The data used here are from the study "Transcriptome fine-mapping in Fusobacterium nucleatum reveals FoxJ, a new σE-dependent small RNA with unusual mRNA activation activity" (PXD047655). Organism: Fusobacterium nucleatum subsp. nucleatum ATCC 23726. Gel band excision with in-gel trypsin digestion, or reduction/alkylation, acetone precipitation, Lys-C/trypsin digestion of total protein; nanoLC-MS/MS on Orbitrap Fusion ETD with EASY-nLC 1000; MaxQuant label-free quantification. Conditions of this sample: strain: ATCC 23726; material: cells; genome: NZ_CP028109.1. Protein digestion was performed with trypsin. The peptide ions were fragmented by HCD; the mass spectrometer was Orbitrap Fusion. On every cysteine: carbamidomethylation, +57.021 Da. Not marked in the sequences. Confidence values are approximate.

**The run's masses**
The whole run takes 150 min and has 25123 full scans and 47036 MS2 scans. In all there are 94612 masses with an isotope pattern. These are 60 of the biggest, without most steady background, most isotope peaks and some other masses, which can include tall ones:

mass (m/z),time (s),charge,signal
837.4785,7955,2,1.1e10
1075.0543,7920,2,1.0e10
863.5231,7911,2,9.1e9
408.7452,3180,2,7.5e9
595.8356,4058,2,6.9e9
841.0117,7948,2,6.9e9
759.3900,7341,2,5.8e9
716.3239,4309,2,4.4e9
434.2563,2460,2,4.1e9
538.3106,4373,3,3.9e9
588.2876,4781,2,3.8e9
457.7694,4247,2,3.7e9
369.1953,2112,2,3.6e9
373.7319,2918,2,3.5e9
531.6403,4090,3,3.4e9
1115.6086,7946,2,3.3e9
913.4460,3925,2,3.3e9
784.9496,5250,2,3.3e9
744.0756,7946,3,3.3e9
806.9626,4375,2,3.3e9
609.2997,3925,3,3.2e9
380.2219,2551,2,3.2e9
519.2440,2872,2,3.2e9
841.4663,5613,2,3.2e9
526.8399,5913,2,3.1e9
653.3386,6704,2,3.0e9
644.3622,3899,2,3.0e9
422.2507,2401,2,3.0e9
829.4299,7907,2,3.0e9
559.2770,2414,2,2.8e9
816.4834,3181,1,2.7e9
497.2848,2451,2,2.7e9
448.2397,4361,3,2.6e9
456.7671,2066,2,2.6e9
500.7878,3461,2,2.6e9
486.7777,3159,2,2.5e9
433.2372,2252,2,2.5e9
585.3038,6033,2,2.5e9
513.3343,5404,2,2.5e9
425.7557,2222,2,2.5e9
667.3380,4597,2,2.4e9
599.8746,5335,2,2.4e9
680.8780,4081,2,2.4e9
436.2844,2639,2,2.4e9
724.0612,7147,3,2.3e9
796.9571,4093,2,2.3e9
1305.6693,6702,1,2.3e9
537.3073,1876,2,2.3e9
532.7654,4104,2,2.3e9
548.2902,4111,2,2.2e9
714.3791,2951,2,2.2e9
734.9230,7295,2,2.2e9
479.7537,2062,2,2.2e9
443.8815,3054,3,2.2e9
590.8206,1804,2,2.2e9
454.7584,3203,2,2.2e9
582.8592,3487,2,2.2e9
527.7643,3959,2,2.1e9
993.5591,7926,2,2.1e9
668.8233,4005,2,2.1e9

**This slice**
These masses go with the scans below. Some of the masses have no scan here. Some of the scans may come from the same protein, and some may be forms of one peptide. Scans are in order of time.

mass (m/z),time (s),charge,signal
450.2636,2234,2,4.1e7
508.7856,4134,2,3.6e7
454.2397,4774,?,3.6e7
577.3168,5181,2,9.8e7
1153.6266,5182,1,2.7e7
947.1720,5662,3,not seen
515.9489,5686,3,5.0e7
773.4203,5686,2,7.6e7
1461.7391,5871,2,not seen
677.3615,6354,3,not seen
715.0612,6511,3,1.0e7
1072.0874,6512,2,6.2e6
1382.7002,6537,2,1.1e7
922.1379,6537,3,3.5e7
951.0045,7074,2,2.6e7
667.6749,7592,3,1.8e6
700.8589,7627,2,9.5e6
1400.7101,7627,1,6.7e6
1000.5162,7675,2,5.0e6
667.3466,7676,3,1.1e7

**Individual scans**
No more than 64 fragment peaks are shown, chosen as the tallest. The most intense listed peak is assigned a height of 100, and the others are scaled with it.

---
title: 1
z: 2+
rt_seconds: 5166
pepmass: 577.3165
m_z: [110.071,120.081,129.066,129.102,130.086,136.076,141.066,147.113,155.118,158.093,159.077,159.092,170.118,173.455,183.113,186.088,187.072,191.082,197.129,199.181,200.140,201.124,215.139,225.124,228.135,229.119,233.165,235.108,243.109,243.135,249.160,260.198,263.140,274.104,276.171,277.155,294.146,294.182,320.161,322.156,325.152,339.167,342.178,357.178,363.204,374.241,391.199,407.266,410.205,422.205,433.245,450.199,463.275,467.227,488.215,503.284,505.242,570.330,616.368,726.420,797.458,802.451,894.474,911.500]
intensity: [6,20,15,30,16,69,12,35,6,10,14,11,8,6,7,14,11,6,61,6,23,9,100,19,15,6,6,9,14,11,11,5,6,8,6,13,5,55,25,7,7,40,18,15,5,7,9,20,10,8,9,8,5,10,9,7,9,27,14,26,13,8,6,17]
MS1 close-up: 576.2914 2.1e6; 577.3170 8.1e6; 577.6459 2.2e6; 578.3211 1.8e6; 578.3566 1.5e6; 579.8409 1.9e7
Proposed peptide: EINAGVYIFK
Confidence in the match: 99%
Next best: nothing close
From: Bifunctional protein GlmU (glmU, Q8RHM3)
Matched peaks: 215.139 [a2], 136.076 [Imm-Y], 294.182 [y2], 339.167 [b3-H2O], 147.113 [y1], 129.102 [y1-H2O], 570.330 [y4], 726.420 [y6], 320.161 [internal-GVY], 200.140 [internal-IN-CO], 120.081 [Imm-F], 407.266 [y3], 225.124 [b2-H2O], 342.178 [internal-NAGV], 911.500 [y8], 130.086 [y1-NH3], 129.066 [internal-AG], 228.135 [internal-IN], 357.178 [b3], 186.088 [internal-NA], 243.109 [internal-NAG], 797.458 [y7], 277.155 [y2-NH3], 243.135 [b2], 410.205 [b4-H2O], 158.093 [internal-NA-CO], 467.227 [b5-H2O], 433.245 [internal-GVYI], 391.199 [internal-AGVY], 263.140 [internal-VY], 276.171 [y2-H2O], 894.474 [y8-NH3]

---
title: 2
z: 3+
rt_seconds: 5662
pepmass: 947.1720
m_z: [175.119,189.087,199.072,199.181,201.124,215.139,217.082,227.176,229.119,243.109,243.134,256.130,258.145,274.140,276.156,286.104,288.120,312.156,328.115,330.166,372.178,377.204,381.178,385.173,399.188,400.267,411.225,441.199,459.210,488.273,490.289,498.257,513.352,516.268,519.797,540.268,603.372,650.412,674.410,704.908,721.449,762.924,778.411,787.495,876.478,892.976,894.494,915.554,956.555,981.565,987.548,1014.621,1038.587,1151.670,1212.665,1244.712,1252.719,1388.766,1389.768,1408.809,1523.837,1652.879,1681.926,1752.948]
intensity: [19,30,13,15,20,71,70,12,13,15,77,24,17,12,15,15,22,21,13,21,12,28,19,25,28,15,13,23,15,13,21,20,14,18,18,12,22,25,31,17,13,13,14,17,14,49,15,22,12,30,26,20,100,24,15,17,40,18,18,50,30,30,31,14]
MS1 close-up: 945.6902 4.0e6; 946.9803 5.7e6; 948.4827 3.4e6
Proposed peptide: IESSVIEESIVEN(deam)GVTIGPYAHLRPK at M+1
Confidence in the match: 90%
Next best: nothing close
From: Bifunctional protein GlmU (glmU, Q8RHM3)
Matched peaks: 1038.587 [y9], 243.134 [b2], 215.139 [a2], 217.082 [internal-ES], 1408.809 [y13], 1252.719 [y11], 189.087 [internal-ES-CO], 981.565 [y8], 1523.837 [y14], 1652.879 [y15], 399.188 [b4-H2O], 650.412 [y5], 256.130 [internal-SSV-H2O], 1151.670 [y10], 330.166 [b3], 312.156 [b3-H2O], 201.124 [internal-SI], 498.257 [b5-H2O], 516.268 [b5], 519.797 [y9²⁺], 258.145 [internal-GVT], 704.908 [y13²⁺], 459.210 [internal-IEES], 400.267 [y3], 513.352 [y4], 876.478 [y16²⁺], 199.072 [internal-ES-H2O], 721.449 [y6], 229.119 [internal-VE], 488.273 [a5], 372.178 [internal-IEE], 274.140 [internal-SSV]

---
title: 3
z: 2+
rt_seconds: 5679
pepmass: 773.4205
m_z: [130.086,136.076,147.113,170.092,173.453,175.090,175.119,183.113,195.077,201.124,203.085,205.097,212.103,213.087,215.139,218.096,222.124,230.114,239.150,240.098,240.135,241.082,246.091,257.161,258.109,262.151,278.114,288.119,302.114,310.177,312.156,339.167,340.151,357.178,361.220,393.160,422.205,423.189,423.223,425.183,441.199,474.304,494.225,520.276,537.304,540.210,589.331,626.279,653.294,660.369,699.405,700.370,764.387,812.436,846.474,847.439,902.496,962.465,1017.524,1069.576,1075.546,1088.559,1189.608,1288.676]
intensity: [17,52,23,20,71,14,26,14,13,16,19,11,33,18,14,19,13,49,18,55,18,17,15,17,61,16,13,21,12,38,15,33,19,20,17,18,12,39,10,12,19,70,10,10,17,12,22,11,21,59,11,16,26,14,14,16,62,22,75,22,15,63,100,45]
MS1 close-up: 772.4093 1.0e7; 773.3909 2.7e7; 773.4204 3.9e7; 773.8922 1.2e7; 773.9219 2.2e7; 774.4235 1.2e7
Proposed peptide: KQTLIDFYNLYK
Confidence in the match: 99%
Next best: nothing close
From: Bifunctional protein GlmU (glmU, Q8RHM3)
Matched peaks: 136.076 [Imm-Y], 310.177 [y2], 147.113 [y1], 962.465 [y7], 240.135 [b2-NH3], 239.150 [b2-H2O], 257.161 [b2], 537.304 [y4], 130.086 [y1-NH3], 700.370 [y5], 847.439 [y6], 1075.546 [y8], 846.474 [b7], 699.405 [b6], 520.276 [y4-NH3]
Probable second peptide in the scan: QEVTADEIADIVSR [z=2] - 175.119 [y1], 258.109 [b2], 262.151 [y2], 357.178 [b3], 361.220 [y3], 474.304 [y4], 589.331 [y5], 660.369 [y6], 902.496 [y8], 1017.524 [y9], 1088.559 [y10], 1189.608 [y11], 1288.676 [y12]

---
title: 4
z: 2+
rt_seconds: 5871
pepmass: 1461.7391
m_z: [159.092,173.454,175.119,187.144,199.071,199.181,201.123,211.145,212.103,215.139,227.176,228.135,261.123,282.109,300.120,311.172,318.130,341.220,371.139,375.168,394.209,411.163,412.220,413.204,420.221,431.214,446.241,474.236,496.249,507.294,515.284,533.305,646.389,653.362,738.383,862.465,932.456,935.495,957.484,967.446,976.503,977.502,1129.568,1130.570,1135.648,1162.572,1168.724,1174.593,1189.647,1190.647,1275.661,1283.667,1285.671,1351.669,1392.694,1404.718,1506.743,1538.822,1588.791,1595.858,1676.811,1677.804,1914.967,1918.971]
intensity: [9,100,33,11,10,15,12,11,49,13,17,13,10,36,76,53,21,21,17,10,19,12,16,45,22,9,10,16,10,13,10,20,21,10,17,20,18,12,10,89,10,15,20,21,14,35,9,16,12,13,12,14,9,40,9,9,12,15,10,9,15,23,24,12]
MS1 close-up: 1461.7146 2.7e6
Proposed peptide: DTTIYPNVTLQGNTEIGENSEILSGTR
Confidence in the match: 90%
Next best: nothing close
From: Bifunctional protein GlmU (glmU, Q8RHM3)
Matched peaks: 300.120 [b3-H2O], 311.172 [internal-PNV], 413.204 [b4-H2O], 1162.572 [y11], 175.119 [y1], 1677.804 [y16 13C], 420.221 [y4], 646.389 [y6], 318.130 [b3], 533.305 [y5], 862.465 [y8], 412.220 [internal-PNVT], 474.236 [internal-YPNV], 1676.811 [y16], 1275.661 [y12], 976.503 [y9], 653.362 [internal-PNVTLQ], 375.168 [internal-YPN], 199.071 [b2-H2O], 431.214 [b4]

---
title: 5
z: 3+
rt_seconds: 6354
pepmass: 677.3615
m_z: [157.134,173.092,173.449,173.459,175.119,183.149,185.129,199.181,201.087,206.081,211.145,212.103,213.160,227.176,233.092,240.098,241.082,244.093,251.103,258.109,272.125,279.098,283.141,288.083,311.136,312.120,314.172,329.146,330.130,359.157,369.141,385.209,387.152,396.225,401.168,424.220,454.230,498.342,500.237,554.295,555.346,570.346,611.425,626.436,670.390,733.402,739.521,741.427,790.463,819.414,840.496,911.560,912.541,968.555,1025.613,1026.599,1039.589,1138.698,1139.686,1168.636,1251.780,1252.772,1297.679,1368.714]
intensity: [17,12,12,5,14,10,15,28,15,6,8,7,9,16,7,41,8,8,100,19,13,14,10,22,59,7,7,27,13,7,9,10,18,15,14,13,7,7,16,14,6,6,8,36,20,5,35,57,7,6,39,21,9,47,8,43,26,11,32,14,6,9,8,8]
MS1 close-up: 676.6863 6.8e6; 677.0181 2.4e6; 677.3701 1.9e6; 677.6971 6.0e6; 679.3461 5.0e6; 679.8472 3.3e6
Proposed peptide: DYDGDVLIIN(deam)GDIPLIRK
Confidence in the match: 90%
Next best: nothing close
From: Bifunctional protein GlmU (glmU, Q8RHM3)
Matched peaks: 251.103 [a2], 1026.599 [y9], 626.436 [y5], 739.521 [y6], 1139.686 [y10], 288.083 [internal-DGD], 911.560 [y8], 387.152 [internal-DGDV], 279.098 [b2], 401.168 [internal-IN(deam)GD], 272.125 [internal-GDV], 385.209 [internal-GDVL], 1252.772 [y11], 570.346 [y10²⁺]

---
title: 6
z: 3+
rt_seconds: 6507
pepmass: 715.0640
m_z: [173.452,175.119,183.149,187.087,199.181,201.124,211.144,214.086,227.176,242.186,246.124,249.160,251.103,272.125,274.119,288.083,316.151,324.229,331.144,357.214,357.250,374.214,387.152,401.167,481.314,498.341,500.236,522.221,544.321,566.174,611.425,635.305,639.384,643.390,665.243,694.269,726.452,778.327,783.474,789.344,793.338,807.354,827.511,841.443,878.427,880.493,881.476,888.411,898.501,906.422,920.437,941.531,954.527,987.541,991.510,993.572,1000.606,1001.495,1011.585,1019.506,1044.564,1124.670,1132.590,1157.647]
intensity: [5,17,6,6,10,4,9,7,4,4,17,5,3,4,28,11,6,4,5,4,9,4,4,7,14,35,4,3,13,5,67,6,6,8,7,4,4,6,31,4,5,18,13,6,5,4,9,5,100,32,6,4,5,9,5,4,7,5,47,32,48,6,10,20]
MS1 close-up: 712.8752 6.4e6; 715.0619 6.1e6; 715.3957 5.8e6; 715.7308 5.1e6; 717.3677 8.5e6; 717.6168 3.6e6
Proposed peptide: IKDYDGDVLIIN(deam)GDIPLIR
Confidence in the match: 99%
Next best: nothing close
From: Bifunctional protein GlmU (glmU, Q8RHM3)
Matched peaks: 898.501 [y8], 611.425 [y5], 1011.585 [y9], 498.341 [y4], 1019.506 [b9], 906.422 [b8], 783.474 [y7], 807.354 [b7], 175.119 [y1], 481.314 [y4-NH3], 288.083 [internal-DGD], 199.181 [internal-LI-CO], 1132.590 [b10], 211.144 [internal-IP], 881.476 [y8-NH3], 401.167 [internal-IN(deam)GD], 635.305 [b5], 183.149 [internal-IP-CO], 1124.670 [y10], 878.427 [a8], 1001.495 [b9-H2O], 991.510 [a9], 888.411 [b8-H2O], 242.186 [b2], 993.572 [y9-H2O], 880.493 [y8-H2O], 357.214 [b3], 789.344 [b7-H2O], 726.452 [y6], 324.229 [internal-IPL], 227.176 [internal-LI], 272.125 [internal-GDV], 387.152 [internal-DGDV], 522.221 [internal-KDYD]

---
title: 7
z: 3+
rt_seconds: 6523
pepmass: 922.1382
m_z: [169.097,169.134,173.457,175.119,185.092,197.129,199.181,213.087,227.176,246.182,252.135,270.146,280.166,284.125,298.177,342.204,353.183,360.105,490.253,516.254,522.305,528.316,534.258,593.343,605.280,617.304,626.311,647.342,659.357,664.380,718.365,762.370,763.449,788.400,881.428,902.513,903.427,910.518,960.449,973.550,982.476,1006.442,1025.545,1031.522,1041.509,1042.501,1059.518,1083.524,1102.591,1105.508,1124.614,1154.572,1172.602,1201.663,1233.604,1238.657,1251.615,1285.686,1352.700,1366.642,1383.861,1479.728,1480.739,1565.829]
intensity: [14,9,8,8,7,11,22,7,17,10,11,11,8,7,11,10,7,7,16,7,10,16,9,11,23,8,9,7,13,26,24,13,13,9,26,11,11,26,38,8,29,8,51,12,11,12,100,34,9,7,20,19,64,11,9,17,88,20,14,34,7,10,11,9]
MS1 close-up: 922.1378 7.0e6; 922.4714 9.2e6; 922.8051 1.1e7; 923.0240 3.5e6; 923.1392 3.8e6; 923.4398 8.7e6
Proposed peptide: KNTALMEDGVILIDPATTYIDDEVK
Confidence in the match: 99%
Next best: nothing close
From: Bifunctional protein GlmU (glmU, Q8RHM3)
Matched peaks: 1059.518 [b10], 1251.615 [y11], 1172.602 [b11], 960.449 [b9], 1366.642 [y12], 1083.524 [y9], 982.476 [y8], 881.428 [y7], 718.365 [y6], 605.280 [y5], 199.181 [internal-IL-CO], 1285.686 [b12], 1154.572 [y10], 227.176 [internal-IL], 528.316 [b5], 490.253 [y4], 169.097 [internal-PA], 659.357 [b6], 1031.522 [a10], 1042.501 [b10-NH3], 270.146 [internal-PAT], 1480.739 [y13 13C], 1041.509 [b10-H2O], 252.135 [internal-PAT-H2O], 903.427 [b8], 342.204 [internal-LID], 1479.728 [y13], 246.182 [y2], 626.311 [y11²⁺], 534.258 [internal-PATTY], 1233.604 [y11-H2O], 788.400 [b7], 617.304 [y11-H2O²⁺], 213.087 [internal-DP], 284.125 [internal-DPA], 185.092 [internal-DP-CO], 360.105 [internal-DDE], 647.342 [internal-PATTYI]

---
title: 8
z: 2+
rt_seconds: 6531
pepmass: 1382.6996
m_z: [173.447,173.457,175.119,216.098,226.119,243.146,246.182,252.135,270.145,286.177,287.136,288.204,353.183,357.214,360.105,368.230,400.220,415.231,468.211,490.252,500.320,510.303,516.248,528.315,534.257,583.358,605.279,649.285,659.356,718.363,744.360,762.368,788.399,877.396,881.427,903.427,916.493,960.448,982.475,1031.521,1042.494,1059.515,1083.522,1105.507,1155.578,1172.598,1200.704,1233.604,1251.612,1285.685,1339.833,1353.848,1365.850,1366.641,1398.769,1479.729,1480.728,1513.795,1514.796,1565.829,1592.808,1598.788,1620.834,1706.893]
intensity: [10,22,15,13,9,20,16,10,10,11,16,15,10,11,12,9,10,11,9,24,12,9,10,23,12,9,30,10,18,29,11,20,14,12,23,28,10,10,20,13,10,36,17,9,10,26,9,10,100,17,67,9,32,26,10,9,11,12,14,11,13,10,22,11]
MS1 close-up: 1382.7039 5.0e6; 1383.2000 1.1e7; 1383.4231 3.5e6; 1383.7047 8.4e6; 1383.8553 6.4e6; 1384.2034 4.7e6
The same neutral mass as scan 7, at another charge and at about the same time. Recurring here: scan 7's y5, y6, y7, y8, y9, y11, y12 and y13.
Proposed peptide: KNTALMEDGVILIDPATTYIDDEVK
Confidence in the match: 99%
Next best: nothing close
From: Bifunctional protein GlmU (glmU, Q8RHM3)
Matched peaks: 1251.612 [y11], 1059.515 [b10], 605.279 [y5], 718.363 [y6], 903.427 [b8], 1172.598 [b11], 1366.641 [y12], 490.252 [y4], 881.427 [y7], 528.315 [b5], 243.146 [b2], 982.475 [y8], 659.356 [b6], 1083.522 [y9], 1285.685 [b12], 246.182 [y2], 287.136 [internal-NTA], 788.399 [b7], 1514.796 [b14 13C], 216.098 [internal-NT], 1031.521 [a10], 1592.808 [y14], 500.320 [a5], 1513.795 [b14], 534.257 [internal-PATTY], 360.105 [internal-DDE], 286.177 [internal-TAL], 357.214 [y3-H2O], 415.231 [b4], 1480.728 [y13 13C], 1233.604 [y11-H2O], 400.220 [internal-NTAL], 252.135 [internal-PAT-H2O], 960.448 [b9], 1398.769 [b13], 1042.494 [b10-NH3], 1155.578 [b11-NH3], 270.145 [internal-PAT], 1479.729 [y13], 510.303 [b5-H2O], 226.119 [b2-NH3]

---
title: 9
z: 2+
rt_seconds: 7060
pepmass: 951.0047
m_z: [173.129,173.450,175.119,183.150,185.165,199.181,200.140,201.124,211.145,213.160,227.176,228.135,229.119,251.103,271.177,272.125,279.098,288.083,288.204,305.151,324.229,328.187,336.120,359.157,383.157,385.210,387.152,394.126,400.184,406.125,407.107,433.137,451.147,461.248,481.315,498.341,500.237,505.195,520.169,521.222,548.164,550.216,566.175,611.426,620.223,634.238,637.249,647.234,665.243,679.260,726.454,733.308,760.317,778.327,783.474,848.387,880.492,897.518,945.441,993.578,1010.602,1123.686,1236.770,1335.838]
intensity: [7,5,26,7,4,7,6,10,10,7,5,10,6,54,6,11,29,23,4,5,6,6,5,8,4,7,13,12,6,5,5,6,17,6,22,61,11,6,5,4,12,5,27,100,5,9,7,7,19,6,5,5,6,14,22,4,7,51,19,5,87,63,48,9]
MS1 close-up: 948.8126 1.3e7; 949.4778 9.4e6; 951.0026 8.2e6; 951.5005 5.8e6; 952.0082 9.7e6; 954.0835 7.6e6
Compared with scan 5, this peptide measures about 129.07 Da lighter. Shared peaks include that scan's b2. Moved by the same mass: scan 5's y9 to 897.518 (y8 here), y10 to 1010.602 (y9 here), y11 to 1123.686 (y10 here).
Proposed peptide: DYDGDVLIINGDIPLIR
Confidence in the match: 99%
Next best: nothing close
From: Bifunctional protein GlmU (glmU, Q8RHM3)
Matched peaks: 611.426 [y5], 1010.602 [y9], 1123.686 [y10], 498.341 [y4], 251.103 [a2], 897.518 [y8], 1236.770 [y11], 279.098 [b2], 566.175 [b5], 175.119 [y1], 288.083 [internal-DGD], 783.474 [y7], 481.315 [y4-NH3], 665.243 [b6], 451.147 [b4], 778.327 [b7], 387.152 [internal-DGDV], 548.164 [b5-H2O], 394.126 [b3], 272.125 [internal-GDV], 228.135 [internal-IN], 201.124 [internal-DI-CO], 211.145 [internal-IP], 1335.838 [y12], 213.160 [internal-VL], 199.181 [internal-LI-CO], 880.492 [y8-NH3], 647.234 [b6-H2O], 637.249 [a6], 183.150 [internal-IP-CO], 385.210 [internal-GDVL], 760.317 [b7-H2O], 433.137 [b4-H2O], 324.229 [internal-IPL], 271.177 [y2-NH3], 328.187 [internal-DVL], 229.119 [internal-DI], 400.184 [internal-INGD], 200.140 [internal-IN-CO], 726.454 [y6], 227.176 [internal-LI], 336.120 [internal-YDG], 993.578 [y9-NH3], 185.165 [internal-VL-CO], 288.204 [y2]

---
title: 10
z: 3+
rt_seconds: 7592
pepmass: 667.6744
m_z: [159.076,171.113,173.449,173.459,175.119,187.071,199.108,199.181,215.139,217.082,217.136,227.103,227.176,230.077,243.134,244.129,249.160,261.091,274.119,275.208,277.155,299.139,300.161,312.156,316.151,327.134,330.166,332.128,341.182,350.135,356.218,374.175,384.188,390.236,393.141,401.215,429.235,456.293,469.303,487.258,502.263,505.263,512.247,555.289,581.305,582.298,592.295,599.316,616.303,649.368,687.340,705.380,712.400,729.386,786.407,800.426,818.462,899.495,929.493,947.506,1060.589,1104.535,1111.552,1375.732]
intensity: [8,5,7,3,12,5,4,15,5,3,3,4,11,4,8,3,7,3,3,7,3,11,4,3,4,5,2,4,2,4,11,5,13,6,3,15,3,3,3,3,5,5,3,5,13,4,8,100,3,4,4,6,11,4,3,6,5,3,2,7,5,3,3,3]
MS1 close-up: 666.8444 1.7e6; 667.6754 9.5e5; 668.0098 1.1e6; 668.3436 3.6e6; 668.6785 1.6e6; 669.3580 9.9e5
Proposed peptide: GEYYITDVIEILSN(deam)DKK
Confidence in the match: 99%
Next best: nothing close
From: Bifunctional protein GlmU (glmU, Q8RHM3)
Matched peaks: 356.218 [internal-IEI], 592.295 [y5], 159.076 [a2], 947.506 [y8], 275.208 [y2], 390.236 [y3], 705.380 [y6], 187.071 [b2], 1060.589 [y9], 505.263 [y4], 818.462 [y7], 332.128 [b3-H2O], 350.135 [b3], 316.151 [internal-TDV], 429.235 [internal-ITDV], 312.156 [internal-ITD-H2O], 469.303 [internal-IEIL], 1375.732 [y12], 244.129 [y4-H2O²⁺], 330.166 [internal-ITD], 929.493 [y8-H2O]

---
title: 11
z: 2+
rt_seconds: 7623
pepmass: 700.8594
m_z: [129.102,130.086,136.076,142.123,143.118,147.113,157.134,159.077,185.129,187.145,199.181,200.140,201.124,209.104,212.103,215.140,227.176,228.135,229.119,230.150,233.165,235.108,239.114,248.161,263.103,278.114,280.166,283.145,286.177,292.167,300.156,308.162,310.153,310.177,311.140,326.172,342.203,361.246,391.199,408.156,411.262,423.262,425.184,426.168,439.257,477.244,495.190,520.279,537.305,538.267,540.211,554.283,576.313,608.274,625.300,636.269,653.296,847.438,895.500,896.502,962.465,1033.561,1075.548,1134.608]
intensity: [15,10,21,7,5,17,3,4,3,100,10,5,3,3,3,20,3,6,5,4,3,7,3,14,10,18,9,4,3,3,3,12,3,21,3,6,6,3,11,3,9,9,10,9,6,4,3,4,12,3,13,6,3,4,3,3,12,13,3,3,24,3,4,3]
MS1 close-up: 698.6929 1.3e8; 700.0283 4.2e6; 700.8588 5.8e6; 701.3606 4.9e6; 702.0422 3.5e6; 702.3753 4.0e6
Compared with scan 3, this peptide measures about 145.12 Da lighter. Recurring here: that scan's y1, y2, y4, y6, y7 and y8. Moved by the same mass: that scan's b6 to 554.283 (b5 here).
Proposed peptide: (pyro)-QTLIDFYNLYK
Confidence in the match: 99%
Next best: nothing close
From: Bifunctional protein GlmU (glmU, Q8RHM3)
Matched peaks: 962.465 [y7], 310.177 [y2], 136.076 [Imm-Y], 147.113 [y1], 129.102 [y1-H2O], 540.211 [internal-DFYN], 847.438 [y6], 537.305 [y4], 308.162 [b3-H2O], 391.199 [internal-YNL], 425.184 [internal-FYN], 130.086 [y1-NH3], 426.168 [internal-DFY], 423.262 [y3], 411.262 [a4], 439.257 [b4], 342.203 [internal-LID], 326.172 [b3], 554.283 [b5], 520.279 [y4-NH3], 1075.548 [y8], 538.267 [internal-FYNL], 292.167 [y2-H2O]

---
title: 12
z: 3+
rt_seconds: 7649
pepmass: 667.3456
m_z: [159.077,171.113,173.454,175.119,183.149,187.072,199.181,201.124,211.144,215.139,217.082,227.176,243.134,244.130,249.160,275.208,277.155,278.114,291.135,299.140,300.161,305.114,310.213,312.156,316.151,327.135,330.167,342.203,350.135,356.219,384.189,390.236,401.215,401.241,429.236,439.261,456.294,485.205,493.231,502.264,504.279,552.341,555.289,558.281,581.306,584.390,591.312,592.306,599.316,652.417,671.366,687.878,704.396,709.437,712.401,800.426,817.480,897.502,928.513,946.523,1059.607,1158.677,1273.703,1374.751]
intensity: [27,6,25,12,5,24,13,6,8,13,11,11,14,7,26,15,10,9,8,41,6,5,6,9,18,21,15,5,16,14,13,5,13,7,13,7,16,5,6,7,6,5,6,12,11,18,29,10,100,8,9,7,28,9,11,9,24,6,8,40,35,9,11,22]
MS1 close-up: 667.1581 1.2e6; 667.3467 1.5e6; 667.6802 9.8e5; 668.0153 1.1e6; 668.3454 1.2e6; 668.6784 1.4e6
Against scan 10, this peptide measures about 0.99 Da lighter. Recurring here: scan 10's b2, b3, y2 and y3. Moved by the same mass: that scan's y4 to 504.279, y5 to 591.312, y6 to 704.396, y7 to 817.480, y8 to 946.523.
Proposed peptide: GEYYITDVIEILSNDKK
Confidence in the match: 99%
Next best: nothing close
From: Bifunctional protein GlmU (glmU, Q8RHM3)
Matched peaks: 946.523 [y8], 1059.607 [y9], 591.312 [y5], 704.396 [y6], 159.077 [a2], 187.072 [b2], 817.480 [y7], 1374.751 [y12], 316.151 [internal-TDV], 350.135 [b3], 275.208 [y2], 330.167 [internal-ITD], 356.219 [internal-IEI], 429.236 [internal-ITDV], 1273.703 [y11], 312.156 [internal-ITD-H2O], 1158.677 [y10], 928.513 [y8-H2O], 687.878 [y12²⁺], 244.130 [y4-NH3²⁺], 504.279 [y4], 493.231 [internal-YITD], 390.236 [y3], 342.203 [internal-VIE]

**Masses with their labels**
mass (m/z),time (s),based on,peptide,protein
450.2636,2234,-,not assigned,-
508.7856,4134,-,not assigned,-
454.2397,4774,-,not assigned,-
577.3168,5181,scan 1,EINAGVYIFK,glmU
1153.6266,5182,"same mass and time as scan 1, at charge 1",EINAGVYIFK,glmU
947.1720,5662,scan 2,IESSVIEESIVEN(deam)GVTIGPYAHLRPK at M+1,glmU
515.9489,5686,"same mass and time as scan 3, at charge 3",KQTLIDFYNLYK,glmU
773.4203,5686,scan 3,KQTLIDFYNLYK,glmU
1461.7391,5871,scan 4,DTTIYPNVTLQGNTEIGENSEILSGTR,glmU
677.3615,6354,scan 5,DYDGDVLIIN(deam)GDIPLIRK,glmU
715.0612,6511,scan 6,IKDYDGDVLIIN(deam)GDIPLIR,glmU
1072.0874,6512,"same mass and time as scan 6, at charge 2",IKDYDGDVLIIN(deam)GDIPLIR,glmU
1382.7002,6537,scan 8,KNTALMEDGVILIDPATTYIDDEVK,glmU
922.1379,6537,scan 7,KNTALMEDGVILIDPATTYIDDEVK,glmU
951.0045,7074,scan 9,DYDGDVLIINGDIPLIR,glmU
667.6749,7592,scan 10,GEYYITDVIEILSN(deam)DKK,glmU
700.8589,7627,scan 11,(pyro)-QTLIDFYNLYK,glmU
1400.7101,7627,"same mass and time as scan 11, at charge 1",(pyro)-QTLIDFYNLYK,glmU
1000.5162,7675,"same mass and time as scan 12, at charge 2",GEYYITDVIEILSNDKK,glmU
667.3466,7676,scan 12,GEYYITDVIEILSNDKK,glmU

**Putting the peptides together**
- Scans 1, 2, 3, 4, 5, 6, 7, 8, 9, 10, 11 and 12: 10 peptides of Bifunctional protein GlmU (glmU, Q8RHM3). These scans cover residues 87-117, 164-173, 191-207, 239-263, 267-293 and 305-330 of its 446 residues.